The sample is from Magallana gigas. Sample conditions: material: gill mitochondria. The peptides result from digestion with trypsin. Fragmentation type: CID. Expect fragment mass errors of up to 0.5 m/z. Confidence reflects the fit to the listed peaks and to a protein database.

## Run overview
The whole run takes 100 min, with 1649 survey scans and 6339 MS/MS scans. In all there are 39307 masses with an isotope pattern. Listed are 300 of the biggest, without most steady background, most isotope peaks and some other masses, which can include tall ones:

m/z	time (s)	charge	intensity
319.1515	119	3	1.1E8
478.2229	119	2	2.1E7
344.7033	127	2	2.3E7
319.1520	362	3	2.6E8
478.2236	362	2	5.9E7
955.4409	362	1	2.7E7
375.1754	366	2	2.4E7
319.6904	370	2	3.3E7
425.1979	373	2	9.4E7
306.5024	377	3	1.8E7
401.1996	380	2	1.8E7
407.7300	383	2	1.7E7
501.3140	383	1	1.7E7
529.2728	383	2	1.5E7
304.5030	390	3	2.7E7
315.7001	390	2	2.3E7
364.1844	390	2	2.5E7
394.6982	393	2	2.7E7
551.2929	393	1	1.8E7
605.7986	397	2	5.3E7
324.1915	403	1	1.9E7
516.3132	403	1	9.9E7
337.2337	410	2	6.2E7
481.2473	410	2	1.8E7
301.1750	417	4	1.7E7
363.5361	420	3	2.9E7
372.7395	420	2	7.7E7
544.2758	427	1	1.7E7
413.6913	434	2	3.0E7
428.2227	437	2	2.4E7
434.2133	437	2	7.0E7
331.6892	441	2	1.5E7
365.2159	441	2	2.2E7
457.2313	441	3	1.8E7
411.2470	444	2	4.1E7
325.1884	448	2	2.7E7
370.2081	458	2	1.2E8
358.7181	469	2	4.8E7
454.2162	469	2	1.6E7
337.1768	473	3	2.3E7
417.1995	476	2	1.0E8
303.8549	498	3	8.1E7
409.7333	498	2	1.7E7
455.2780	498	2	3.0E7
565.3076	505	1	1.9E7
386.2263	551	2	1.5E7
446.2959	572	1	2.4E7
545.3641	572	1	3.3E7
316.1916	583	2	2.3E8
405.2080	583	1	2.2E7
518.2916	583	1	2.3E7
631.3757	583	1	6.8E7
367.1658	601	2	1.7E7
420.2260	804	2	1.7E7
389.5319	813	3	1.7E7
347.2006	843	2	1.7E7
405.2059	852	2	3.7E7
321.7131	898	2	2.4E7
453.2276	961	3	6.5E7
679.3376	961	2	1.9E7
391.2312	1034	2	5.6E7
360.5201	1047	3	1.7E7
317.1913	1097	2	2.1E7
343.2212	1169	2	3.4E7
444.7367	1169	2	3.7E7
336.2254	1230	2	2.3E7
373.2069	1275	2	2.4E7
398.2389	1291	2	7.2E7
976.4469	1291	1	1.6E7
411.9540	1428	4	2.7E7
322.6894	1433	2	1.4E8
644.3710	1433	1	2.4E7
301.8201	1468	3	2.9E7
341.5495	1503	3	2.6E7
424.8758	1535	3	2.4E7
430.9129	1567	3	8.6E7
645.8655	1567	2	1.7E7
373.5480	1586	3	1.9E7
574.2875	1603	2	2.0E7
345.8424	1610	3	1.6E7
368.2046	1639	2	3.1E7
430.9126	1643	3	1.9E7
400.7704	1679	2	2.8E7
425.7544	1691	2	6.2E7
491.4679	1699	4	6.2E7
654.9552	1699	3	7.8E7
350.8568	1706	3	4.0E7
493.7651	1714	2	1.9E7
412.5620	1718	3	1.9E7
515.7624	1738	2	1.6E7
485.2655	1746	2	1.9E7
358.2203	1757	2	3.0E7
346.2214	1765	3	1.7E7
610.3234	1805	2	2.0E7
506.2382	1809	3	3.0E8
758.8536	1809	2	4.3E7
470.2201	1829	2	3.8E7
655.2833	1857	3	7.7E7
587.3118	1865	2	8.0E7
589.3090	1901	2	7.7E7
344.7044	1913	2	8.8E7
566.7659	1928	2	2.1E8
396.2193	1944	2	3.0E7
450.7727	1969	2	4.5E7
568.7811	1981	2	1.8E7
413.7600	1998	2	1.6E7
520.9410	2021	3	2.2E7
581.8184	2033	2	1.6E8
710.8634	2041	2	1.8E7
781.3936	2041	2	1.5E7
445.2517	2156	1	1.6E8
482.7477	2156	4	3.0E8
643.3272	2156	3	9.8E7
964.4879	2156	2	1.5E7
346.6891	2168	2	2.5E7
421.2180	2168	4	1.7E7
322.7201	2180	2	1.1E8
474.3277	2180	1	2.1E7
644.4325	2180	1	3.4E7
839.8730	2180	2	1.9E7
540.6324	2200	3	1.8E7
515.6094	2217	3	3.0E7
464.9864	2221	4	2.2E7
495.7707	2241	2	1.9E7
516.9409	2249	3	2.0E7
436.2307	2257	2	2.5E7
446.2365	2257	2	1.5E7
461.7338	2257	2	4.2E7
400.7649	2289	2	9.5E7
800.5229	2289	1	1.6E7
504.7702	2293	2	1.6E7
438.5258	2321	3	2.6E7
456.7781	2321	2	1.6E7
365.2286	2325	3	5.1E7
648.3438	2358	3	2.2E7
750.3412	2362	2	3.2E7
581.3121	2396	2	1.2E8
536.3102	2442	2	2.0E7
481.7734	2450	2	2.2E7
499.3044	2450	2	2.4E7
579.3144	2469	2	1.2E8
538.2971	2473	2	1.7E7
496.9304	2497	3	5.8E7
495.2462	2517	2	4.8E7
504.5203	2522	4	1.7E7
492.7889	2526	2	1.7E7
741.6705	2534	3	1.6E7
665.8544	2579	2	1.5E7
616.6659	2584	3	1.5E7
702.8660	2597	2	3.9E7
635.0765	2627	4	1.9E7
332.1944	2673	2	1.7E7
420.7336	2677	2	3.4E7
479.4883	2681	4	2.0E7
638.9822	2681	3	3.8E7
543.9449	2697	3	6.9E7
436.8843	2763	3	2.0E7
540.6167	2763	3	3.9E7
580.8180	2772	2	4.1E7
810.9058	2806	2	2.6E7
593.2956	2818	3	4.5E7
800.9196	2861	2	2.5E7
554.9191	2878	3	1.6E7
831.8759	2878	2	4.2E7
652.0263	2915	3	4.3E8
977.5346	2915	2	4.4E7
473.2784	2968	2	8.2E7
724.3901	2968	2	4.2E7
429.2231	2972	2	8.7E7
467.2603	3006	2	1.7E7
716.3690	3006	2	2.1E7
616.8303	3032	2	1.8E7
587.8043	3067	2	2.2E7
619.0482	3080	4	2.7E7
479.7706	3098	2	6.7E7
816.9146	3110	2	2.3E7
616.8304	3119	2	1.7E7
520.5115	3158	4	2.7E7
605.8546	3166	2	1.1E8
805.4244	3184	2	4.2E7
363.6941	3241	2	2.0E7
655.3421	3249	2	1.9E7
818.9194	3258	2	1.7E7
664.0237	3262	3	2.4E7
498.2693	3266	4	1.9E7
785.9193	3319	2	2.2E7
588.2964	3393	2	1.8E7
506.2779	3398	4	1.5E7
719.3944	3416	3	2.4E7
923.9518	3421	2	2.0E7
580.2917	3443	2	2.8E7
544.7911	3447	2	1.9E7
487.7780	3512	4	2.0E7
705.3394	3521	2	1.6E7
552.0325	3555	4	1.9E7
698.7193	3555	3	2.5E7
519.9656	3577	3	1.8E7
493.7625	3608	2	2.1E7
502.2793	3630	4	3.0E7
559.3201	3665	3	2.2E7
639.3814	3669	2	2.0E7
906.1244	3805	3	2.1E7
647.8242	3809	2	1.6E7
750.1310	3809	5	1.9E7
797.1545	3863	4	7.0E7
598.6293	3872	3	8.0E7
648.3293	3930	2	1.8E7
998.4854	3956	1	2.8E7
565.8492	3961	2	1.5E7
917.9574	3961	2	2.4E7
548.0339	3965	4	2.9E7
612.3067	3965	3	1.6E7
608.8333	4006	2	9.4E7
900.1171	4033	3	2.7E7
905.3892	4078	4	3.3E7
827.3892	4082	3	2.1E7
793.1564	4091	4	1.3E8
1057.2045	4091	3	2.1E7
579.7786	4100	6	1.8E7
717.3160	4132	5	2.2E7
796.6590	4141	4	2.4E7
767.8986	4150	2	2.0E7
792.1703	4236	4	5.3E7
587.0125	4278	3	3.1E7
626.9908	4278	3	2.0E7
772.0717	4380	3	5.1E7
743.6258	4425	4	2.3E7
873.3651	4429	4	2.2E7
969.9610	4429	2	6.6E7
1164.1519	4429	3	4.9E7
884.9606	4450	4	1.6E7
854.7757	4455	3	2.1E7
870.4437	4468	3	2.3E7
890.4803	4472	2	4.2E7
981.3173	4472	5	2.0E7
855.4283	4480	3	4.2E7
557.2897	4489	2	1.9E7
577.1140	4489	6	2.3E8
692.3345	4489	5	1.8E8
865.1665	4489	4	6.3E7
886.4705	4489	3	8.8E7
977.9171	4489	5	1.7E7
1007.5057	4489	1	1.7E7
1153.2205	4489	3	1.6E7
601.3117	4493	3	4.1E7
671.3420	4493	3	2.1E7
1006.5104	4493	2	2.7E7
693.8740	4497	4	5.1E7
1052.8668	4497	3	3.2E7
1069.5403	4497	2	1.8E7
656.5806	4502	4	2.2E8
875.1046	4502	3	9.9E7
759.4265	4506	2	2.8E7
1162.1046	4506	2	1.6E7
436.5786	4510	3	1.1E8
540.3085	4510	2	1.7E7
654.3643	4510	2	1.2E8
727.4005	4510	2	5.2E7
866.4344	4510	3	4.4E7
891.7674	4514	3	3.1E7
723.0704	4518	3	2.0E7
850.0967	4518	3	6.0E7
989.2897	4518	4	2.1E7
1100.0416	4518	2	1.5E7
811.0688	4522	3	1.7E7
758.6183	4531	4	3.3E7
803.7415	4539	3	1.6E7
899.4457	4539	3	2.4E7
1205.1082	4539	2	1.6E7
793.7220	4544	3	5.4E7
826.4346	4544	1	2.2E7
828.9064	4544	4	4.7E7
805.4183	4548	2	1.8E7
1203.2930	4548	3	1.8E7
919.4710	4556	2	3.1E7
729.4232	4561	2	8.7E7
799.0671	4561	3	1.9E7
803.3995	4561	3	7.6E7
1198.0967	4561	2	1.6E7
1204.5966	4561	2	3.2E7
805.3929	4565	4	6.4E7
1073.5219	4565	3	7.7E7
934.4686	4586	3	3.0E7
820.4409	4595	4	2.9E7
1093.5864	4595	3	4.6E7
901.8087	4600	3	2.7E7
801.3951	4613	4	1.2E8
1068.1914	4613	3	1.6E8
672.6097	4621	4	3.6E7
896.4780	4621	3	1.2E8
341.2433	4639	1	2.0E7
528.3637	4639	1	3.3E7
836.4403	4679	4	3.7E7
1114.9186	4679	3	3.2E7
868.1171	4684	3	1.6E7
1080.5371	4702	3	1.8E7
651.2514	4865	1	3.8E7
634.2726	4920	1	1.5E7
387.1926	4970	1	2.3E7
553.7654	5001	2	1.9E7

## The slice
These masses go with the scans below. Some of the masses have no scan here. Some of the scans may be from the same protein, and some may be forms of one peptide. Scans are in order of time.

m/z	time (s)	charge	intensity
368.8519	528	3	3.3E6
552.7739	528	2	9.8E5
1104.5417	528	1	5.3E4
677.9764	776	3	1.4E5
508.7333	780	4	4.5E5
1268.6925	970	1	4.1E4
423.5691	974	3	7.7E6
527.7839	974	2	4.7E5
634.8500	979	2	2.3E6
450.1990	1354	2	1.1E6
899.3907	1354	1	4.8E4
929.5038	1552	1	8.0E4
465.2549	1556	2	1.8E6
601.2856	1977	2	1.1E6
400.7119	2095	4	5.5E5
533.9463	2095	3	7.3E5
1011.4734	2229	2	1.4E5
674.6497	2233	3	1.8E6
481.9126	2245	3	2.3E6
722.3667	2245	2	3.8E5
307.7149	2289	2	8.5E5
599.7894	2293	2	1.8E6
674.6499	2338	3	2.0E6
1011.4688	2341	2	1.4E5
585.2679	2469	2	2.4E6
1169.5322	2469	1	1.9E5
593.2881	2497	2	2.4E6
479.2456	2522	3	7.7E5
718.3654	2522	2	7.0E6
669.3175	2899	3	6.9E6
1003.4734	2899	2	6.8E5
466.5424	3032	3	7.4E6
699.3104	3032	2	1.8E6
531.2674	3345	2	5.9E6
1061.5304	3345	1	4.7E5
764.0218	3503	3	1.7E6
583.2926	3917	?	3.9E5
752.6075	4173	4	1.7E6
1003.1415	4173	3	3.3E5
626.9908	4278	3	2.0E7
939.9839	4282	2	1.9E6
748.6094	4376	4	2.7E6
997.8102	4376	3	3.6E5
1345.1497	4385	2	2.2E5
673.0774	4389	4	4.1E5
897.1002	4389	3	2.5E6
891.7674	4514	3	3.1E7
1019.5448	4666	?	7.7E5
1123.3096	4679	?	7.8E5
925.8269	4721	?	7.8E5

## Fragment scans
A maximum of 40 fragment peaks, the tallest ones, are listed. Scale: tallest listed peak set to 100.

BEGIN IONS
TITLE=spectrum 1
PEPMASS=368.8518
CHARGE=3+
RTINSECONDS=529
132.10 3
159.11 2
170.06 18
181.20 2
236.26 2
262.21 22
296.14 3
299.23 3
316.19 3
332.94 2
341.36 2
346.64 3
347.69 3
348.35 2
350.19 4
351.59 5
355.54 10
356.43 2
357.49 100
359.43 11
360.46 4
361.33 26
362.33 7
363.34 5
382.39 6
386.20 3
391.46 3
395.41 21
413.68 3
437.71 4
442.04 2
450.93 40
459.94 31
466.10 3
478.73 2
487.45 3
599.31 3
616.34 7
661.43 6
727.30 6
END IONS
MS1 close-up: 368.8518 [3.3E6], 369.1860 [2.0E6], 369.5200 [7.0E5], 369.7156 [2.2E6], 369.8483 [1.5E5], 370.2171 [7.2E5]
Peak assignments:
mz,ion
262.21,y(2)+
361.33,y(3)+
661.43,y(6)+
395.41,y(7)++
459.94,y(8)++
316.19,b(2)+
616.34,b(5)+
450.93,y(8)-H2O++
362.33,y(3)+ iso1
Peptide call: WEKDGQVSR
Confidence: 0.99
Source protein: Long-chain specific acyl-CoA dehydrogenase, mitochondrial (CGI_10028471, K1RDF6, Magallana gigas)

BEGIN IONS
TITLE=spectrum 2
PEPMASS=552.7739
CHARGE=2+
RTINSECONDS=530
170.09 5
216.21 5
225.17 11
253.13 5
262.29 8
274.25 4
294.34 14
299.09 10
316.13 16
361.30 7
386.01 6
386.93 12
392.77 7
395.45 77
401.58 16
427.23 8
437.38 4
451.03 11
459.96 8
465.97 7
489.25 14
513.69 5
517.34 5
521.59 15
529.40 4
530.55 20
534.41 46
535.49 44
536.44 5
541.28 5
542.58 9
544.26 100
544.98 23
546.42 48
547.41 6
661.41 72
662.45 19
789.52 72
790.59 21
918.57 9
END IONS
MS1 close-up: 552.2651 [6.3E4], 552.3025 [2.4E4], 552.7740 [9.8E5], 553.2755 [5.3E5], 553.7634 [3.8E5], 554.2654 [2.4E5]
Same neutral mass as scan 1, in a different charge state and at about the same time. Shared peaks include that scan's b(2)+, y(2)+, y(3)+, y(6)+, y(7)++ and y(8)++.
Peak assignments:
mz,ion
262.29,y(2)+
361.30,y(3)+
489.25,y(4)+
546.42,y(5)+
661.41,y(6)+
789.52,y(7)+
395.45,y(7)++
918.57,y(8)+
459.96,y(8)++
316.13,b(2)+
529.40,y(5)-NH3+
451.03,y(8)-H2O++
427.23,b(3)-NH3+
541.28,b(4)-H2O+
544.26,p-H2O++
547.41,y(5)+ iso1
662.45,y(6)+ iso1
790.59,y(7)+ iso1
Peptide call: WEKDGQVSR
Confidence: 0.99
Source protein: Long-chain specific acyl-CoA dehydrogenase, mitochondrial (CGI_10028471, K1RDF6, Magallana gigas)

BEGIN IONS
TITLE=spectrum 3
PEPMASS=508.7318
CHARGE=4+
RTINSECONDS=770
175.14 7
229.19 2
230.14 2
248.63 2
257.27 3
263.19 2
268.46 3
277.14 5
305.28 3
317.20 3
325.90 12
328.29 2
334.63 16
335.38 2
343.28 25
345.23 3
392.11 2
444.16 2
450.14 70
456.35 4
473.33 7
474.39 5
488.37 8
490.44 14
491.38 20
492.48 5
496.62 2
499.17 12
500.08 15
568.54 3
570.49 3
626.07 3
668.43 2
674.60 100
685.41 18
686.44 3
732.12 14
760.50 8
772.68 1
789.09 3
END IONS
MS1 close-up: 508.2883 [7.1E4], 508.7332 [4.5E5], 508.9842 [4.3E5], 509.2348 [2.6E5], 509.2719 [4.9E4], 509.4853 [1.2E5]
Peak assignments:
mz,ion
568.54,y(9)++
626.07,y(10)++
674.60,y(11)++
450.14,y(11)+++
732.12,y(12)++
760.50,y(13)++
789.09,y(14)++
328.29,b(3)+
456.35,b(4)+
257.27,b(5)++
685.41,b(7)+
343.28,b(7)++
686.44,b(7)+ iso1
Peptide call: GRNQGGDPDDPEAEQYRK
Confidence: 0.90
Source protein: RRM domain-containing protein (A0A8W8NEL8, Magallana gigas)

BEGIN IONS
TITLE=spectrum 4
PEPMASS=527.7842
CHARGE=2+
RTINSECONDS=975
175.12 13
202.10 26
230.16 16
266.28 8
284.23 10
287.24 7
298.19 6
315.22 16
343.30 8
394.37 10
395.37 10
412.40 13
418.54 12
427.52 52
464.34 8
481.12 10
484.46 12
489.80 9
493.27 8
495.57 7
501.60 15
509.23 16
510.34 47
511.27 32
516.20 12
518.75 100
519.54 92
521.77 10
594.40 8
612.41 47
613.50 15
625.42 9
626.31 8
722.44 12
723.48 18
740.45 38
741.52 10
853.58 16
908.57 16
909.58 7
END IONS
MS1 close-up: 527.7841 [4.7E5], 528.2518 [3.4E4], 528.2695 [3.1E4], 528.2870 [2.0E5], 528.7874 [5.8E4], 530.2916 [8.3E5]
Peak assignments:
mz,ion
284.23,y(2)+
412.40,y(3)+
612.41,y(5)+
740.45,y(6)+
853.58,y(7)+
427.52,y(7)++
484.46,y(8)++
202.10,b(2)+
315.22,b(3)+
908.57,b(8)+
266.28,y(2)-H2O+
394.37,y(3)-H2O+
594.40,y(5)-H2O+
722.44,y(6)-H2O+
723.48,y(6)-NH3+
298.19,b(3)-NH3+
625.42,b(6)-H2O+
287.24,a(3)+
518.75,p-H2O++
613.50,y(5)+ iso1
741.52,y(6)+ iso1
909.58,b(8)+ iso1
Peptide call: SNLQTVQHK
Confidence: 0.99
Source protein: Long-chain specific acyl-CoA dehydrogenase, mitochondrial (CGI_10028471, K1RDF6, Magallana gigas)

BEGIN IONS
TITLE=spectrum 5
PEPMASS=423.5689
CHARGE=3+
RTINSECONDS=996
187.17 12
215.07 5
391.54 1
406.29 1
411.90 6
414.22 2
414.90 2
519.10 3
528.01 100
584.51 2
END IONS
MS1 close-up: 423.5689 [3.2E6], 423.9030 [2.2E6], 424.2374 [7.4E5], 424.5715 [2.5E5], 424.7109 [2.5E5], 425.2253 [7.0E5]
Peak assignments:
mz,ion
528.01,y(9)++
215.07,b(2)+
187.17,a(2)+
Peptide call: TISNLQTVQHK
Confidence: 0.90
Source protein: Long-chain specific acyl-CoA dehydrogenase, mitochondrial (CGI_10028471, K1RDF6, Magallana gigas)

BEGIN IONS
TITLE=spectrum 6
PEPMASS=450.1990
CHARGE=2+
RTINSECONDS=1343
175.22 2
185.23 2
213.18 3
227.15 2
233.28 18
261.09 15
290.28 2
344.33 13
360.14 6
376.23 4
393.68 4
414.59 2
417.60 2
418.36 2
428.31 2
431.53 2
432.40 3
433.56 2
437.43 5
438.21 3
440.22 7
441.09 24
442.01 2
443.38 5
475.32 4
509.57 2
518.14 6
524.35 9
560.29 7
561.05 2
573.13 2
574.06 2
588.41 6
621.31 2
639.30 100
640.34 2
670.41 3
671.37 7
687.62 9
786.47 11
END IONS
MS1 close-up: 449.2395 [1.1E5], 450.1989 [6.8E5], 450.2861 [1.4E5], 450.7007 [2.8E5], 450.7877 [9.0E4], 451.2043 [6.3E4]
Peak assignments:
mz,ion
175.22,y(1)+
290.28,y(2)+
437.43,y(3)+
524.35,y(4)+
639.30,y(5)+
786.47,y(6)+
393.68,y(6)++
261.09,b(2)+
376.23,b(3)+
233.28,a(2)+
441.09,p-H2O++
640.34,y(5)+ iso1
Peptide call: IFDSM[+15.9949]DR
Confidence: 0.99
Source protein: Isocitrate dehydrogenase [NAD] subunit, mitochondrial (A0A8W8HLL3, Magallana gigas)

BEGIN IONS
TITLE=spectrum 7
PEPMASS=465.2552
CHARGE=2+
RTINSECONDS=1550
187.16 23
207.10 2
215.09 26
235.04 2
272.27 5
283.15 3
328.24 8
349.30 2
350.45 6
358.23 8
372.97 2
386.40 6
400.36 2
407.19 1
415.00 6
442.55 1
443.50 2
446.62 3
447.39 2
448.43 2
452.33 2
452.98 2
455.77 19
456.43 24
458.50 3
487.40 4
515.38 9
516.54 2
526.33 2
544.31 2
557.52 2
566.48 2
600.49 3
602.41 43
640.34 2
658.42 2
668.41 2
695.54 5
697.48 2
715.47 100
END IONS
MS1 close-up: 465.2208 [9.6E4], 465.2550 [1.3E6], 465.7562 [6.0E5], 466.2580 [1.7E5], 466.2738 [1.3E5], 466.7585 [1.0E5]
Peak assignments:
mz,ion
272.27,y(2)+
386.40,y(3)+
515.38,y(4)+
602.41,y(5)+
715.47,y(6)+
358.23,y(6)++
415.00,y(7)++
215.09,b(2)+
328.24,b(3)+
697.48,y(6)-H2O+
187.16,a(2)+
456.43,p-H2O++
516.54,y(4)+ iso1
Peptide call: TLLSENPR
Confidence: 0.99
Source protein: Alpha-methylacyl-CoA racemase (CGI_10010724, K1QBH3, Magallana gigas)

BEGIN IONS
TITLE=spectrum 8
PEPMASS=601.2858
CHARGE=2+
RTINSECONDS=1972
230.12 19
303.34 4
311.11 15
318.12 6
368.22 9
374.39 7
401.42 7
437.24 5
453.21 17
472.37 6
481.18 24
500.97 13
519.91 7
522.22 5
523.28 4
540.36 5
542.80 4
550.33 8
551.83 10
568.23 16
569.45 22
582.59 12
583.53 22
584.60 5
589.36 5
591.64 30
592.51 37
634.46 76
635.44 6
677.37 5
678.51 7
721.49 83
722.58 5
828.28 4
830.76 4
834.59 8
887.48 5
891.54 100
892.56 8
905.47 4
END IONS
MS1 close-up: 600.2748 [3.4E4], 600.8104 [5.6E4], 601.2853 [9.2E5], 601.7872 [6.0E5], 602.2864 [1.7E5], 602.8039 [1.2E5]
Peak assignments:
mz,ion
303.34,y(2)+
374.39,y(3)+
634.46,y(5)+
721.49,y(6)+
834.59,y(7)+
891.54,y(8)+
519.91,y(9)++
311.11,b(2)+
368.22,b(3)+
481.18,b(4)+
568.23,b(5)+
828.28,b(7)+
550.33,b(5)-H2O+
453.21,a(4)+
540.36,a(5)+
592.51,p-H2O++
635.44,y(5)+ iso1
722.58,y(6)+ iso1
892.56,y(8)+ iso1
Peptide call: YM[+15.9949]GLSPYAQR
Confidence: 0.99
Source protein: Isocitrate dehydrogenase [NAD] subunit, mitochondrial (A0A8W8HLL3, Magallana gigas)

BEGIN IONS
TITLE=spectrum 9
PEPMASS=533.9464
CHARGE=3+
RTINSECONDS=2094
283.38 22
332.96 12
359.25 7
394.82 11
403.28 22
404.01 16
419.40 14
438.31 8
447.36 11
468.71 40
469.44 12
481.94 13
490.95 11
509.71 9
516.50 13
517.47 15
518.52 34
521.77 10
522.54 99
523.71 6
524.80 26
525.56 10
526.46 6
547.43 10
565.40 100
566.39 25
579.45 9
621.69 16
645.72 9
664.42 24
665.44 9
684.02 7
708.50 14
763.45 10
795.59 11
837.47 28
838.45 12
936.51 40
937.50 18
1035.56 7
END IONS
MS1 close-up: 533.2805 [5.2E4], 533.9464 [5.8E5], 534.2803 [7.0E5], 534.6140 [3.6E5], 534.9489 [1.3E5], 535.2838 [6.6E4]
Peak assignments:
mz,ion
565.40,y(5)+
283.38,y(5)++
664.42,y(6)+
332.96,y(6)++
763.45,y(7)+
579.45,b(4)+
708.50,b(5)+
837.47,b(6)+
419.40,b(6)++
936.51,b(7)+
468.71,b(7)++
1035.56,b(8)+
518.52,b(8)++
684.02,b(11)++
547.43,y(5)-H2O+
566.39,y(5)+ iso1
665.44,y(6)+ iso1
838.45,b(6)+ iso1
937.50,b(7)+ iso1
Peptide call: RFFQEEVVPPHSK
Confidence: 0.99
Source protein: Long-chain specific acyl-CoA dehydrogenase, mitochondrial (CGI_10028471, K1RDF6, Magallana gigas)

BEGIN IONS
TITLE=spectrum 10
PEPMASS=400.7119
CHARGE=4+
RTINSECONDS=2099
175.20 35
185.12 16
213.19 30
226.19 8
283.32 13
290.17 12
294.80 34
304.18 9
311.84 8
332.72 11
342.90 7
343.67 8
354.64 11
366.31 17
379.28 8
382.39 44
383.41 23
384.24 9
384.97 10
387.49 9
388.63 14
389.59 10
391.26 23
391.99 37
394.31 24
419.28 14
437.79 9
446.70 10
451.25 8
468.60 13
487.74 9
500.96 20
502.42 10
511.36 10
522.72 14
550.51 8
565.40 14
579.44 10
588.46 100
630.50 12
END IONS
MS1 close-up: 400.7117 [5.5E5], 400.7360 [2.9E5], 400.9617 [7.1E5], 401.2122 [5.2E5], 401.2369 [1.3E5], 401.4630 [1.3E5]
Same neutral mass as scan 9, in a different charge state and at about the same time. Recurring here: that scan's b(4)+, b(6)++, y(5)+ and y(6)++.
Peak assignments:
mz,ion
565.40,y(5)+
332.72,y(6)++
382.39,y(7)++
511.36,y(9)++
304.18,b(2)+
451.25,b(3)+
579.44,b(4)+
419.28,b(6)++
Peptide call: RFFQEEVVPPHSK
Confidence: 0.99
Source protein: Long-chain specific acyl-CoA dehydrogenase, mitochondrial (CGI_10028471, K1RDF6, Magallana gigas)

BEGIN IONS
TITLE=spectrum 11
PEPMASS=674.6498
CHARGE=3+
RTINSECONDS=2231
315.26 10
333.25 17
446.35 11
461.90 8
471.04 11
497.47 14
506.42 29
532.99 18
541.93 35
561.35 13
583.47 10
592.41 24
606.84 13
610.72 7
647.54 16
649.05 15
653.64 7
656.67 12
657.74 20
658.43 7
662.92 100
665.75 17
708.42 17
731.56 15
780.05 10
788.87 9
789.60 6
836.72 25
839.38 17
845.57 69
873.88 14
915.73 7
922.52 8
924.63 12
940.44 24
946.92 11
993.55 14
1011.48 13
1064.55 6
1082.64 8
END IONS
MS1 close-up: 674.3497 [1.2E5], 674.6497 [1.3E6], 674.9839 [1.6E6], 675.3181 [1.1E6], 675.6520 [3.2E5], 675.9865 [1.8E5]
Peak assignments:
mz,ion
333.25,y(3)+
446.35,y(4)+
561.35,y(5)+
708.42,y(6)+
839.38,y(7)+
592.41,b(12)++
657.74,b(13)++
731.56,b(14)++
788.87,b(15)++
845.57,b(16)++
873.88,b(17)++
924.63,b(18)++
315.26,y(3)-H2O+
583.47,b(12)-H2O++
780.05,b(15)-H2O++
915.73,b(18)-H2O++
471.04,b(9)++ or y(8)++
506.42,y(9)++ or b(10)++
532.99,b(11)-H2O++ or y(10)-H2O++
541.93,y(10)++ or b(11)++
649.05,b(13)-H2O++ or y(12)++
922.52,y(8)-H2O+ or b(9)-H2O+
940.44,y(8)+ or b(9)+
1011.48,y(9)+ or b(10)+
1082.64,b(11)+ or y(10)+
Peptide call: GEGRPEVSQAATMM[+15.9949]DIGTR
Confidence: 0.90
Alternatives: GEGRPEVSQAATM[+15.9949]MDIGTR (confidence 0.10)
Localization is not certain.
Source protein: Long-chain specific acyl-CoA dehydrogenase, mitochondrial (CGI_10028471, K1RDF6, Magallana gigas)

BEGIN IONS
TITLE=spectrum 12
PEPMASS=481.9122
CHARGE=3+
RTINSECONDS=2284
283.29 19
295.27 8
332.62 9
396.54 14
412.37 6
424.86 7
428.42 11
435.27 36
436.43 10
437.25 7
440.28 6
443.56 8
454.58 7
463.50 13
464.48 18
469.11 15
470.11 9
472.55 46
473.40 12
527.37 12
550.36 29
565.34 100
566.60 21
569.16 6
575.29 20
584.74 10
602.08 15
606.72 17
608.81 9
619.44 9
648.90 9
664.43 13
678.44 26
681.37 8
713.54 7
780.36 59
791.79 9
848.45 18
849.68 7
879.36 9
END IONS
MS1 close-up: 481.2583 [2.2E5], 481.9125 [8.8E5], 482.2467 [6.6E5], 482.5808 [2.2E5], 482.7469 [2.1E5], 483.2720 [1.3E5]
Compared with scan 9, this peptide measures about 156.10 Da lighter. Recurring here: scan 9's y(5)+, y(5)++, y(6)+ and y(6)++. Moved by the same mass, divided by the ion's charge: that scan's b(6)+ to 681.37 (b(5)+ here), b(7)+ to 780.36 (b(6)+ here), b(8)+ to 879.36 (b(7)+ here), b(8)++ to 440.28 (b(7)++ here).
Peak assignments:
mz,ion
565.34,y(5)+
283.29,y(5)++
664.43,y(6)+
332.62,y(6)++
575.29,y(10)++
648.90,y(11)++
295.27,b(2)+
681.37,b(5)+
780.36,b(6)+
879.36,b(7)+
440.28,b(7)++
Peptide call: FFQEEVVPPHSK
Confidence: 0.90
Source protein: Long-chain specific acyl-CoA dehydrogenase, mitochondrial (CGI_10028471, K1RDF6, Magallana gigas)

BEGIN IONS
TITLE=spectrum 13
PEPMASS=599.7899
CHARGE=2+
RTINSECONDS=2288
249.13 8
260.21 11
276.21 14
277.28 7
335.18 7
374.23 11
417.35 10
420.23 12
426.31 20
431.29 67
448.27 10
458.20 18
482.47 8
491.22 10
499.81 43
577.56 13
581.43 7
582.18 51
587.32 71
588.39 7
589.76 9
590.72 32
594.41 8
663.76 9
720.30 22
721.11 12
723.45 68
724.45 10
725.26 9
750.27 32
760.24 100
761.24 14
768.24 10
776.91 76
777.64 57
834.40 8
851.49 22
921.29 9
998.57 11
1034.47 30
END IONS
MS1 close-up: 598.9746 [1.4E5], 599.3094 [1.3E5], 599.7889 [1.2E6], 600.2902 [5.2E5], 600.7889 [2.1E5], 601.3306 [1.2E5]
Peak assignments:
mz,ion
260.21,y(2)+
374.23,y(3)+
431.29,y(4)+
594.41,y(5)+
723.45,y(6)+
851.49,y(7)+
426.31,y(7)++
998.57,y(8)+
499.81,y(8)++
768.24,b(6)+
834.40,y(7)-NH3+
417.35,y(7)-H2O++
458.20,b(4)-H2O+
587.32,b(5)-H2O+
750.27,b(6)-H2O+
1034.47,b(9)-H2O+
448.27,a(4)+
590.72,p-H2O++
724.45,y(6)+ iso1
Peptide call: EAFQEYGNIK
Confidence: 0.99
Source protein: RRM domain-containing protein (A0A8W8NEL8, Magallana gigas)

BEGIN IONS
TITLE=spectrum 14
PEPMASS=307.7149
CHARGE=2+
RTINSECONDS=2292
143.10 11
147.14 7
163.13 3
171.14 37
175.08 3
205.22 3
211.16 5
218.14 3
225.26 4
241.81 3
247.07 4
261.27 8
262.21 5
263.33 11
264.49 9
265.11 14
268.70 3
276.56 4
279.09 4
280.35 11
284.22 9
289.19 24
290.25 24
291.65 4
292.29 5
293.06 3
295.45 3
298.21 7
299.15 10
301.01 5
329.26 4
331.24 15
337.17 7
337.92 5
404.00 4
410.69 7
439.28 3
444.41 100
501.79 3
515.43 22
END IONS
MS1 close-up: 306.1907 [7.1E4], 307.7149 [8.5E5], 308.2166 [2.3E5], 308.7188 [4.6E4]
Peak assignments: -
Peptide call: none found

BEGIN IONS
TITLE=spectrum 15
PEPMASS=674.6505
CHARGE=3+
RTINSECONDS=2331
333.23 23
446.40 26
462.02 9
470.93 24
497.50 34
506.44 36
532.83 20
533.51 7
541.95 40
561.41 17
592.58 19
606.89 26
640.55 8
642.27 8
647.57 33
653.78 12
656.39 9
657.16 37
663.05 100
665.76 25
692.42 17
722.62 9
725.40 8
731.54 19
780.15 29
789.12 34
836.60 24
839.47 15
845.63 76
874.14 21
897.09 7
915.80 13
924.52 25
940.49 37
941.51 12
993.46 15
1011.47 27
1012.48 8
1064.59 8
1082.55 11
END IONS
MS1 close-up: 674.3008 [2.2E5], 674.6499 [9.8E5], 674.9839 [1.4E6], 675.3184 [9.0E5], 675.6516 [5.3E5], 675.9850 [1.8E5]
The same precursor as scan 11, but 2 min later. A modification may sit on another residue here, which would move the fragments between the two sites. The peaks in common include that scan's b(15)++, b(16)++, b(17)++, b(18)++, y(3)+, y(4)+, y(5)+ and y(7)+.
Peak assignments:
mz,ion
333.23,y(3)+
446.40,y(4)+
561.41,y(5)+
692.42,y(6)+
839.47,y(7)+
940.49,y(8)+
725.40,b(7)+
592.58,b(12)++
665.76,b(13)++
731.54,b(14)++
789.12,b(15)++
845.63,b(16)++
874.14,b(17)++
924.52,b(18)++
640.55,y(12)-H2O++
657.16,b(13)-H2O++
722.62,b(14)-H2O++
836.60,b(16)-H2O++
470.93,b(9)++ or y(8)++
506.44,y(9)++ or b(10)++
532.83,b(11)-H2O++ or y(10)-H2O++
541.95,y(10)++ or b(11)++
1011.47,y(9)+ or b(10)+
1082.55,y(10)+ or b(11)+
941.51,y(8)+ iso1
Peptide call: GEGRPEVSQAATM[+15.9949]MDIGTR
Confidence: 0.98
Source protein: Long-chain specific acyl-CoA dehydrogenase, mitochondrial (CGI_10028471, K1RDF6, Magallana gigas)

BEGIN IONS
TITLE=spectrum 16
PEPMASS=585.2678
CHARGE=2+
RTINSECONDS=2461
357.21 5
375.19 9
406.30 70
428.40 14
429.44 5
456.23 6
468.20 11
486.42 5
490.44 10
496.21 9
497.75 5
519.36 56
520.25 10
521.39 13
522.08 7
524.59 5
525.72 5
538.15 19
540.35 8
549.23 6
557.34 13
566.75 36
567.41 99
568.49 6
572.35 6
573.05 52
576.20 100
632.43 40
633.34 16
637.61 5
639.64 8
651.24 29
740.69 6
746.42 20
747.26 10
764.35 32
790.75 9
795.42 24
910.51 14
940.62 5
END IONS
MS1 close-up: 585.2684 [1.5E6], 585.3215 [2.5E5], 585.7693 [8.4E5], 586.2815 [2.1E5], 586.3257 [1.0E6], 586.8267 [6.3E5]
Peak assignments:
mz,ion
406.30,y(4)+
519.36,y(5)+
632.43,y(6)+
795.42,y(7)+
910.51,y(8)+
375.19,b(4)+
538.15,b(5)+
651.24,b(6)+
764.35,b(7)+
490.44,y(9)-H2O++
357.21,b(4)-H2O+
746.42,b(7)-H2O+
576.20,p-H2O++
747.26,b(7)-H2O+ iso1
Peptide call: DGSDYILN[+0.9840]GSK
Confidence: 0.90
Source protein: Long-chain specific acyl-CoA dehydrogenase, mitochondrial (CGI_10028471, K1RDF6, Magallana gigas)

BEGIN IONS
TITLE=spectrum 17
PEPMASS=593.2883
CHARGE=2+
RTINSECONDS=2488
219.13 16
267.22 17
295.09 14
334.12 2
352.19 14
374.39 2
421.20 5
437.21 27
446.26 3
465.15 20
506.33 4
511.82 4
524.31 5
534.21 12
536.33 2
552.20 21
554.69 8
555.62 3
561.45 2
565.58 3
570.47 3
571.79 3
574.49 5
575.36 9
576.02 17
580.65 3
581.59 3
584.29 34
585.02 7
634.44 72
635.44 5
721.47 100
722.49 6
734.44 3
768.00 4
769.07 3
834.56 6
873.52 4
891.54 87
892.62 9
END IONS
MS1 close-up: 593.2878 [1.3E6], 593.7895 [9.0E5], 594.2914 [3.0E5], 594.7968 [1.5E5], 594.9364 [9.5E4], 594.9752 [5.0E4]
Compared with scan 8, this peptide measures about 15.99 Da lighter. Shared peaks include scan 8's y(3)+, y(5)+, y(6)+, y(7)+ and y(8)+. Moved by the same mass, divided by the ion's charge: scan 8's b(2)+ to 295.09, b(3)+ to 352.19, b(4)+ to 465.15, b(5)+ to 552.20, y(9)++ to 511.82.
Peak assignments:
mz,ion
374.39,y(3)+
634.44,y(5)+
721.47,y(6)+
834.56,y(7)+
891.54,y(8)+
446.26,y(8)++
511.82,y(9)++
295.09,b(2)+
352.19,b(3)+
465.15,b(4)+
552.20,b(5)+
873.52,y(8)-H2O+
334.12,b(3)-H2O+
534.21,b(5)-H2O+
267.22,a(2)+
437.21,a(4)+
524.31,a(5)+
584.29,p-H2O++
635.44,y(5)+ iso1
722.49,y(6)+ iso1
892.62,y(8)+ iso1
Peptide call: YMGLSPYAQR
Confidence: 0.99
Source protein: Isocitrate dehydrogenase [NAD] subunit, mitochondrial (A0A8W8HLL3, Magallana gigas)

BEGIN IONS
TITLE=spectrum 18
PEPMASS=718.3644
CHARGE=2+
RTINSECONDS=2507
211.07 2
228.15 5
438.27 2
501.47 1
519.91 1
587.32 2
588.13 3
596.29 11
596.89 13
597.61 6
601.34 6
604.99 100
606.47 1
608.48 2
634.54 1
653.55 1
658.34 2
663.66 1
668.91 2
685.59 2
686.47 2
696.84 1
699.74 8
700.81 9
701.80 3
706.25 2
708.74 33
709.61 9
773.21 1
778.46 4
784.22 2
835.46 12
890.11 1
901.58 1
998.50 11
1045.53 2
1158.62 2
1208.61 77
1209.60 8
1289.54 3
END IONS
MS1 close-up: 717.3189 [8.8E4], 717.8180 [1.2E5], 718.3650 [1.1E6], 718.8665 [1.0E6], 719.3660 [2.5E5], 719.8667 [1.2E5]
Peak assignments:
mz,ion
778.46,y(7)+
835.46,y(8)+
998.50,y(9)+
1208.61,y(11)+
604.99,y(11)++
668.91,y(12)++
228.15,b(2)+
438.27,b(4)+
601.34,b(5)+
658.34,b(6)+
1045.53,b(10)+
1158.62,b(11)+
1289.54,b(12)+
596.29,y(11)-H2O++ or y(11)-NH3++
1209.60,y(11)+ iso1
Peptide call: VQPIYGGSNEIMK
Confidence: 0.99
Source protein: Long-chain specific acyl-CoA dehydrogenase, mitochondrial (CGI_10028471, K1RDF6, Magallana gigas)

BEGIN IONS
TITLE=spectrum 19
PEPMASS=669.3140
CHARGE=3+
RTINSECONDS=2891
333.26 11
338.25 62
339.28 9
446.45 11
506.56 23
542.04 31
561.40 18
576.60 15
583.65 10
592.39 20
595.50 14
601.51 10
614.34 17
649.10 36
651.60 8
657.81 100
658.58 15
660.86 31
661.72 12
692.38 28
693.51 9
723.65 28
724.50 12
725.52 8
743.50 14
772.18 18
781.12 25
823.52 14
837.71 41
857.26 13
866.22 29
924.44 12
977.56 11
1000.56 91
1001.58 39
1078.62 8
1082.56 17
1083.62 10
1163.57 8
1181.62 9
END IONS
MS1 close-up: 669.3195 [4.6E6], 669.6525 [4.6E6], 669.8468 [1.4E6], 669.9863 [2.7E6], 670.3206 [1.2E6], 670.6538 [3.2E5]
Relative to scan 11, the neutral mass is about 16.01 Da lighter. Shared peaks include scan 11's b(12)++, b(13)++, y(3)+, y(4)+ and y(5)+. Shifted by that mass, divided by the ion's charge: scan 11's b(14)++ to 723.65, b(15)++ to 781.12, b(16)++ to 837.71, b(17)++ to 866.22, y(6)+ to 692.38.
Peak assignments:
mz,ion
333.26,y(3)+
446.45,y(4)+
561.40,y(5)+
692.38,y(6)+
823.52,y(7)+
924.44,y(8)+
506.56,b(10)++
1082.56,b(11)+
542.04,b(11)++
592.39,b(12)++
657.81,b(13)++
723.65,b(14)++
781.12,b(15)++
837.71,b(16)++
866.22,b(17)++
649.10,b(13)-H2O++
693.51,y(6)+ iso1
1083.62,b(11)+ iso1
Peptide call: GEGRPEVSQAATMMDIGTR
Confidence: 0.90
Source protein: Long-chain specific acyl-CoA dehydrogenase, mitochondrial (CGI_10028471, K1RDF6, Magallana gigas)

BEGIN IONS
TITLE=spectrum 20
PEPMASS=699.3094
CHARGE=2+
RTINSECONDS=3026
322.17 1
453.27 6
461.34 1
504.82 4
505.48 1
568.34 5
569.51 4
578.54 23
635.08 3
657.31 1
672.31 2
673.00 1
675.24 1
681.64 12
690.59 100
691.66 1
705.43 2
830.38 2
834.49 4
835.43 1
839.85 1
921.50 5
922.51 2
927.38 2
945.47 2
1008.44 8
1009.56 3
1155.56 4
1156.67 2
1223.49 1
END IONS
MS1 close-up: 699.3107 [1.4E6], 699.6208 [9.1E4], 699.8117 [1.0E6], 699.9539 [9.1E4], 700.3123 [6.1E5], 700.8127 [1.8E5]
Peak assignments:
mz,ion
453.27,y(3)+
568.34,y(4)+
834.49,y(6)+
921.50,y(7)+
1008.44,y(8)+
504.82,y(8)++
1155.56,y(9)+
578.54,y(9)++
635.08,y(10)++
945.47,b(8)+
690.59,p-H2O++
835.43,y(6)+ iso1
922.51,y(7)+ iso1
1009.56,y(8)+ iso1
1156.67,y(9)+ iso1
Peptide call: EIFSSEHDMFR
Confidence: 0.99
Source protein: Long-chain specific acyl-CoA dehydrogenase, mitochondrial (CGI_10028471, K1RDF6, Magallana gigas)

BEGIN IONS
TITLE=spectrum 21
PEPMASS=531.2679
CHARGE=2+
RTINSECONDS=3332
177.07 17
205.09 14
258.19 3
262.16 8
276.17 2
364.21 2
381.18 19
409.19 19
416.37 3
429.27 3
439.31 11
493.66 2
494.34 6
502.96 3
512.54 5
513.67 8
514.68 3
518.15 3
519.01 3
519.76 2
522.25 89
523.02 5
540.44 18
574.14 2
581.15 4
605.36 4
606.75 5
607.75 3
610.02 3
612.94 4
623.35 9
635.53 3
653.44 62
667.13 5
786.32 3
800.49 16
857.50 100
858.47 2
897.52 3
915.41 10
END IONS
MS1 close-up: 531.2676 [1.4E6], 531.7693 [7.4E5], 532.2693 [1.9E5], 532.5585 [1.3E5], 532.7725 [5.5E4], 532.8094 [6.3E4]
Peak assignments:
mz,ion
276.17,y(2)+
439.31,y(3)+
540.44,y(4)+
653.44,y(5)+
800.49,y(6)+
857.50,y(7)+
429.27,y(7)++
502.96,y(8)++
205.09,b(2)+
262.16,b(3)+
409.19,b(4)+
623.35,b(6)+
786.32,b(7)+
915.41,b(8)+
258.19,y(2)-H2O+
605.36,b(6)-H2O+
897.52,b(8)-H2O+
177.07,a(2)+
381.18,a(4)+
858.47,y(7)+ iso1
Peptide call: GFGFITYEK
Confidence: 0.99
Source protein: RRM domain-containing protein (A0A8W8NEL8, Magallana gigas)

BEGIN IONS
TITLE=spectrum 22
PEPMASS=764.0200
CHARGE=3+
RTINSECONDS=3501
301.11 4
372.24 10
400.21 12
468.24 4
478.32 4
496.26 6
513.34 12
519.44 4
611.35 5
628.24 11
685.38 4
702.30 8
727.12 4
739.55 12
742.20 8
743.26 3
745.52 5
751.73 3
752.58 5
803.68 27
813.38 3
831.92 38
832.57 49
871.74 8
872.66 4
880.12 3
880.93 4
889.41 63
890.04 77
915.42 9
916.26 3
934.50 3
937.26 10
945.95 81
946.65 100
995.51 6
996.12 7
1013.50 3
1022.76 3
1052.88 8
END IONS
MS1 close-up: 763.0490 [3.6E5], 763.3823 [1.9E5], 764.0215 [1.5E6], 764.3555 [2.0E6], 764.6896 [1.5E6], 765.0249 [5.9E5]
Peak assignments:
mz,ion
478.32,y(8)++
739.55,y(12)++
803.68,y(14)++
831.92,y(15)++
889.41,y(16)++
945.95,y(17)++
995.51,y(18)++
1052.88,y(19)++
702.30,y(19)+++
301.11,b(3)+
400.21,b(4)+
513.34,b(5)+
628.24,b(6)+
685.38,b(7)+
742.20,b(8)+
813.38,b(9)+
915.42,b(17)++
496.26,b(5)-NH3+
372.24,y(3)-H2O+ or a(4)+
743.26,b(8)+ iso1
Peptide call: GENVLDGGAPFYDTYETADKK
Confidence: 0.90
Source protein: Alpha-methylacyl-CoA racemase (CGI_10010724, K1QBH3, Magallana gigas)

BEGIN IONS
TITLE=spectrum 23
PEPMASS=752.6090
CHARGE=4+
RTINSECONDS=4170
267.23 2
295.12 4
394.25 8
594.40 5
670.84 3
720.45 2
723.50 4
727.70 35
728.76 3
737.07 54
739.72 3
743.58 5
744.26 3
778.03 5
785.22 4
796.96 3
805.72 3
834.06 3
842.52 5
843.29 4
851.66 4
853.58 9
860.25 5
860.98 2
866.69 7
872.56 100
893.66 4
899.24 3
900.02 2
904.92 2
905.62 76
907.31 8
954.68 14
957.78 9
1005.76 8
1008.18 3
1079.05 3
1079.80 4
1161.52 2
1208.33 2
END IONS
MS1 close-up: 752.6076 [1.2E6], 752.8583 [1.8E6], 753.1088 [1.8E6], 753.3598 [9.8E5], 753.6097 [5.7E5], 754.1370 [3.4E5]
Compared with scan 13, this peptide measures about 1808.84 Da heavier. Recurring here: that scan's y(5)+, y(6)+ and y(7)+.
Peak assignments:
mz,ion
594.40,y(5)+
723.50,y(6)+
851.66,y(7)+
727.70,y(12)++
785.22,y(13)++
842.52,y(14)++
907.31,y(15)++
957.78,y(16)++
1008.18,y(17)++
853.58,y(22)+++
872.56,y(23)+++
295.12,b(2)+
394.25,b(3)+
720.45,b(13)++
778.03,b(14)++
905.62,b(16)++
1005.76,b(18)++
1079.05,b(19)++
267.23,a(2)+
Peptide call: M[+15.9949]FVGGLRDTTTEDDVREAFQEYGNIK
Confidence: 0.99
Source protein: RRM domain-containing protein (A0A8W8NEL8, Magallana gigas)

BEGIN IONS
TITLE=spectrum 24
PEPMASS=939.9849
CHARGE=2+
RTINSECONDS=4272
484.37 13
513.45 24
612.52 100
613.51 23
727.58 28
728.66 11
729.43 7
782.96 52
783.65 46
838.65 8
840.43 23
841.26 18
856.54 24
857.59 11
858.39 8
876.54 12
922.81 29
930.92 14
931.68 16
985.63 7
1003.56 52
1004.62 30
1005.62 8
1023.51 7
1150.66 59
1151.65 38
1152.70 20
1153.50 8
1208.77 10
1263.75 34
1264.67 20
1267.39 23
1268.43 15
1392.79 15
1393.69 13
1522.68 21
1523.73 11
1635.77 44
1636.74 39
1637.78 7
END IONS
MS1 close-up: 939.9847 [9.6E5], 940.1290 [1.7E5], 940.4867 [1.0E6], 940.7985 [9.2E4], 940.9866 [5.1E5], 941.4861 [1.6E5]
Peak assignments:
mz,ion
513.45,y(4)+
612.52,y(5)+
727.58,y(6)+
856.54,y(7)+
1003.56,y(8)+
1150.66,y(9)+
1263.75,y(10)+
1392.79,y(11)+
782.96,y(13)++
840.43,y(14)++
876.54,b(8)+
1023.51,b(9)+
1267.39,b(11)+
1522.68,b(13)+
1635.77,b(14)+
838.65,y(7)-H2O+
985.63,y(8)-H2O+
930.92,p-H2O++
613.51,y(5)+ iso1
728.66,y(6)+ iso1
857.59,y(7)+ iso1
1004.62,y(8)+ iso1
1151.65,y(9)+ iso1
1264.67,y(10)+ iso1
1268.43,b(11)+ iso1
1393.69,y(11)+ iso1
1523.73,b(13)+ iso1
1636.74,b(14)+ iso1
Peptide call: AQDTAELFFEDVRLPK
Confidence: 0.99
Source protein: Long-chain specific acyl-CoA dehydrogenase, mitochondrial (CGI_10028471, K1RDF6, Magallana gigas)

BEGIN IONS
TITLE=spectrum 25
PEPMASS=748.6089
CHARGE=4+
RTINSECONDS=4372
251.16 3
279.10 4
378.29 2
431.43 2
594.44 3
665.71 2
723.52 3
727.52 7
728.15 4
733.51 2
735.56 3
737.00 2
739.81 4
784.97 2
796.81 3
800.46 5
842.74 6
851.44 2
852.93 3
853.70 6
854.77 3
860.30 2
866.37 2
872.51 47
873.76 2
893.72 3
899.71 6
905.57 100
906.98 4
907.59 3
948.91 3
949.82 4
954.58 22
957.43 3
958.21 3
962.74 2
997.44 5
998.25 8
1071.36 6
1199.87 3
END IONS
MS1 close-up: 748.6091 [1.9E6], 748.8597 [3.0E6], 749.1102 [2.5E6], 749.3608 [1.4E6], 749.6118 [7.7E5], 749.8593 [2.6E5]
Against scan 23, this peptide measures about 16.00 Da lighter. Shared peaks include scan 23's y(6)+, y(7)+, y(12)++, y(13)++, y(14)++, y(15)++, y(16)++ and y(23)+++. Shifted by that mass, divided by the ion's charge: that scan's b(2)+ to 279.10, b(3)+ to 378.29, b(18)++ to 997.44.
Peak assignments:
mz,ion
431.43,y(4)+
594.44,y(5)+
723.52,y(6)+
851.44,y(7)+
727.52,y(12)++
784.97,y(13)++
842.74,y(14)++
906.98,y(15)++
957.43,y(16)++
872.51,y(23)+++
905.57,y(24)+++
954.58,y(25)+++
279.10,b(2)+
378.29,b(3)+
997.44,b(18)++
1199.87,b(21)++
251.16,a(2)+
Peptide call: MFVGGLRDTTTEDDVREAFQEYGNIK
Confidence: 0.99
Source protein: RRM domain-containing protein (A0A8W8NEL8, Magallana gigas)

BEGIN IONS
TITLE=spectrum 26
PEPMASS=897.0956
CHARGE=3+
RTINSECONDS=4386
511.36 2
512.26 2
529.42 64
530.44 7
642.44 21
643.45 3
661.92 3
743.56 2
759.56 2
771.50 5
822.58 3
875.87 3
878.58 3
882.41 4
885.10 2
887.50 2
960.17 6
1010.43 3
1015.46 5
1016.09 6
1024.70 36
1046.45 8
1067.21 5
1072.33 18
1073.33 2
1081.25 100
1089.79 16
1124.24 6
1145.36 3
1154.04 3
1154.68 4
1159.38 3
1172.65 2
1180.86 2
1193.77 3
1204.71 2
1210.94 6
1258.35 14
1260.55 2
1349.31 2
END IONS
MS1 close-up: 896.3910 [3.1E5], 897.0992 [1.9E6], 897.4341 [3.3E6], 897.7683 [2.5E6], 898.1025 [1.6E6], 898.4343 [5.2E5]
Peak assignments:
mz,ion
529.42,y(4)+
642.44,y(5)+
771.50,y(6)+
1046.45,y(8)+
661.92,y(10)++
1124.24,y(18)++
1180.86,y(19)++
1204.71,b(11)+
822.58,b(14)++
960.17,b(16)++
1024.70,b(17)++
1081.25,b(18)++
1193.77,b(20)++
1258.35,b(21)++
511.36,y(4)-H2O+
882.41,y(7)-NH3+
1072.33,b(18)-H2O++
530.44,y(4)+ iso1
643.45,y(5)+ iso1
Peptide call: ESLLGEENKGFYYLM[+15.9949]QELPQER
Confidence: 0.99
Source protein: Long-chain specific acyl-CoA dehydrogenase, mitochondrial (CGI_10028471, K1RDF6, Magallana gigas)

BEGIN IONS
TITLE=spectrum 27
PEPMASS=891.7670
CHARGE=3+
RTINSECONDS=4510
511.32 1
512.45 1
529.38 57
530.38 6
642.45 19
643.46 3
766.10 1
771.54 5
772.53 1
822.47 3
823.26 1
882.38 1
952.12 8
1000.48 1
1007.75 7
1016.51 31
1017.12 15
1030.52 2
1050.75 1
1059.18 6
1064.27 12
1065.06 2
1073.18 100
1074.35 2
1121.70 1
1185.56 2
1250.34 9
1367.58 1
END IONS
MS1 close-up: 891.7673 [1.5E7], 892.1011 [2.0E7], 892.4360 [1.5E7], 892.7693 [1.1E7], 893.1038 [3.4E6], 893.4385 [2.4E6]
Relative to scan 26, the neutral mass is about 15.99 Da lighter. Shared peaks include that scan's b(14)++, y(4)+, y(5)+ and y(6)+. Moved by the same mass, divided by the ion's charge: that scan's b(16)++ to 952.12, b(17)++ to 1016.51, b(18)++ to 1073.18, b(20)++ to 1185.56, b(21)++ to 1250.34.
Peak assignments:
mz,ion
529.38,y(4)+
642.45,y(5)+
771.54,y(6)+
1030.52,y(8)+
822.47,b(14)++
952.12,b(16)++
1016.51,b(17)++
1073.18,b(18)++
1185.56,b(20)++
1250.34,b(21)++
1007.75,b(17)-H2O++
1064.27,b(18)-H2O++
530.38,y(4)+ iso1
643.46,y(5)+ iso1
772.53,y(6)+ iso1
Peptide call: ESLLGEENKGFYYLMQELPQER
Confidence: 0.90
Source protein: Long-chain specific acyl-CoA dehydrogenase, mitochondrial (CGI_10028471, K1RDF6, Magallana gigas)

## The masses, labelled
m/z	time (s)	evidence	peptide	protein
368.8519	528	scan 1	WEKDGQVSR	Long-chain specific acyl-CoA dehydrogenase, mitochondrial (K1RDF6)
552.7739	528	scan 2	WEKDGQVSR	Long-chain specific acyl-CoA dehydrogenase, mitochondrial (K1RDF6)
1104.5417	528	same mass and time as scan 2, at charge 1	WEKDGQVSR	Long-chain specific acyl-CoA dehydrogenase, mitochondrial (K1RDF6)
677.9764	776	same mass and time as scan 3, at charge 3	GRNQGGDPDDPEAEQYRK	RRM domain-containing protein (A0A8W8NEL8)
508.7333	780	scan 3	GRNQGGDPDDPEAEQYRK	RRM domain-containing protein (A0A8W8NEL8)
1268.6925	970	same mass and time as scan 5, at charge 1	TISNLQTVQHK	Long-chain specific acyl-CoA dehydrogenase, mitochondrial (K1RDF6)
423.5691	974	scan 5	TISNLQTVQHK	Long-chain specific acyl-CoA dehydrogenase, mitochondrial (K1RDF6)
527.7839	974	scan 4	SNLQTVQHK	Long-chain specific acyl-CoA dehydrogenase, mitochondrial (K1RDF6)
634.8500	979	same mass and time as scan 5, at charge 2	TISNLQTVQHK	Long-chain specific acyl-CoA dehydrogenase, mitochondrial (K1RDF6)
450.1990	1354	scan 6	IFDSM[+15.9949]DR	Isocitrate dehydrogenase [NAD] subunit, mitochondrial (A0A8W8HLL3)
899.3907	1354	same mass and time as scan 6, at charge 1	IFDSM[+15.9949]DR	Isocitrate dehydrogenase [NAD] subunit, mitochondrial (A0A8W8HLL3)
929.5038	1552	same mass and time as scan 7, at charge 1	TLLSENPR	Alpha-methylacyl-CoA racemase (K1QBH3)
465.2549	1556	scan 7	TLLSENPR	Alpha-methylacyl-CoA racemase (K1QBH3)
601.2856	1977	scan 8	YM[+15.9949]GLSPYAQR	Isocitrate dehydrogenase [NAD] subunit, mitochondrial (A0A8W8HLL3)
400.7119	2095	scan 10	RFFQEEVVPPHSK	Long-chain specific acyl-CoA dehydrogenase, mitochondrial (K1RDF6)
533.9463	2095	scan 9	RFFQEEVVPPHSK	Long-chain specific acyl-CoA dehydrogenase, mitochondrial (K1RDF6)
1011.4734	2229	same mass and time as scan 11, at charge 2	GEGRPEVSQAATMM[+15.9949]DIGTR (site uncertain)	Long-chain specific acyl-CoA dehydrogenase, mitochondrial (K1RDF6)
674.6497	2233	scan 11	GEGRPEVSQAATMM[+15.9949]DIGTR (site uncertain)	Long-chain specific acyl-CoA dehydrogenase, mitochondrial (K1RDF6)
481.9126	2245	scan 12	FFQEEVVPPHSK	Long-chain specific acyl-CoA dehydrogenase, mitochondrial (K1RDF6)
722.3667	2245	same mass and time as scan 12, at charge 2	FFQEEVVPPHSK	Long-chain specific acyl-CoA dehydrogenase, mitochondrial (K1RDF6)
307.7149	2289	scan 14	unknown	-
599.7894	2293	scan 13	EAFQEYGNIK	RRM domain-containing protein (A0A8W8NEL8)
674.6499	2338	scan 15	GEGRPEVSQAATM[+15.9949]MDIGTR	Long-chain specific acyl-CoA dehydrogenase, mitochondrial (K1RDF6)
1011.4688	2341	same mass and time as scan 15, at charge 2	GEGRPEVSQAATM[+15.9949]MDIGTR	Long-chain specific acyl-CoA dehydrogenase, mitochondrial (K1RDF6)
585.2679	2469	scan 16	DGSDYILN[+0.9840]GSK	Long-chain specific acyl-CoA dehydrogenase, mitochondrial (K1RDF6)
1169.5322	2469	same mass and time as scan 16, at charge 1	DGSDYILN[+0.9840]GSK	Long-chain specific acyl-CoA dehydrogenase, mitochondrial (K1RDF6)
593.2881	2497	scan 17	YMGLSPYAQR	Isocitrate dehydrogenase [NAD] subunit, mitochondrial (A0A8W8HLL3)
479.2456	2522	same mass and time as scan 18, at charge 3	VQPIYGGSNEIMK	Long-chain specific acyl-CoA dehydrogenase, mitochondrial (K1RDF6)
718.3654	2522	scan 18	VQPIYGGSNEIMK	Long-chain specific acyl-CoA dehydrogenase, mitochondrial (K1RDF6)
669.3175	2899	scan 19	GEGRPEVSQAATMMDIGTR	Long-chain specific acyl-CoA dehydrogenase, mitochondrial (K1RDF6)
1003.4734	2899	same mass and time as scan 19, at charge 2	GEGRPEVSQAATMMDIGTR	Long-chain specific acyl-CoA dehydrogenase, mitochondrial (K1RDF6)
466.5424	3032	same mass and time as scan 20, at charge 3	EIFSSEHDMFR	Long-chain specific acyl-CoA dehydrogenase, mitochondrial (K1RDF6)
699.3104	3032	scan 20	EIFSSEHDMFR	Long-chain specific acyl-CoA dehydrogenase, mitochondrial (K1RDF6)
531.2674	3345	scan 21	GFGFITYEK	RRM domain-containing protein (A0A8W8NEL8)
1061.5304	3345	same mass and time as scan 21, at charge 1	GFGFITYEK	RRM domain-containing protein (A0A8W8NEL8)
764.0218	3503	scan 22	GENVLDGGAPFYDTYETADKK	Alpha-methylacyl-CoA racemase (K1QBH3)
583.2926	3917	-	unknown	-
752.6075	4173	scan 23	M[+15.9949]FVGGLRDTTTEDDVREAFQEYGNIK	RRM domain-containing protein (A0A8W8NEL8)
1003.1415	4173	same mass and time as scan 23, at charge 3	M[+15.9949]FVGGLRDTTTEDDVREAFQEYGNIK	RRM domain-containing protein (A0A8W8NEL8)
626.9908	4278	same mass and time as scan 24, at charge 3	AQDTAELFFEDVRLPK	Long-chain specific acyl-CoA dehydrogenase, mitochondrial (K1RDF6)
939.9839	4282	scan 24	AQDTAELFFEDVRLPK	Long-chain specific acyl-CoA dehydrogenase, mitochondrial (K1RDF6)
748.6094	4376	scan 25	MFVGGLRDTTTEDDVREAFQEYGNIK	RRM domain-containing protein (A0A8W8NEL8)
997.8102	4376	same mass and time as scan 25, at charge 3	MFVGGLRDTTTEDDVREAFQEYGNIK	RRM domain-containing protein (A0A8W8NEL8)
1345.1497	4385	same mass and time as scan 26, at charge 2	ESLLGEENKGFYYLM[+15.9949]QELPQER	Long-chain specific acyl-CoA dehydrogenase, mitochondrial (K1RDF6)
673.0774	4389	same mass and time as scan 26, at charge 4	ESLLGEENKGFYYLM[+15.9949]QELPQER	Long-chain specific acyl-CoA dehydrogenase, mitochondrial (K1RDF6)
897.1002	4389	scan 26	ESLLGEENKGFYYLM[+15.9949]QELPQER	Long-chain specific acyl-CoA dehydrogenase, mitochondrial (K1RDF6)
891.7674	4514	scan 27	ESLLGEENKGFYYLMQELPQER	Long-chain specific acyl-CoA dehydrogenase, mitochondrial (K1RDF6)
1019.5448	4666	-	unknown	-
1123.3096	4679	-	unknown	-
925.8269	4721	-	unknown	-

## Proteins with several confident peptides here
- Scans 1, 2, 4, 5, 9, 10, 11, 12, 15, 16, 18, 19, 20, 24, 26 and 27: 11 peptides of Long-chain specific acyl-CoA dehydrogenase, mitochondrial (CGI_10028471, K1RDF6, Magallana gigas). These scans cover residues 66-95, 100-121, 225-235, 289-326, 357-367 and 441-453 of its 464 residues.
- Scans 3, 13, 21, 23 and 25: 4 peptides of RRM domain-containing protein (A0A8W8NEL8, Magallana gigas). These scans cover residues 26-43, 84-92 and 135-160 of its 348 residues.
- Scans 6, 8 and 17: 2 peptides of Isocitrate dehydrogenase [NAD] subunit, mitochondrial (A0A8W8HLL3, Magallana gigas). These scans cover residues 85-91 and 317-326 of its 366 residues.
- Scans 7 and 22: 2 peptides of Alpha-methylacyl-CoA racemase (CGI_10010724, K1QBH3, Magallana gigas). These scans cover residues 93-100 and 208-228 of its 379 residues.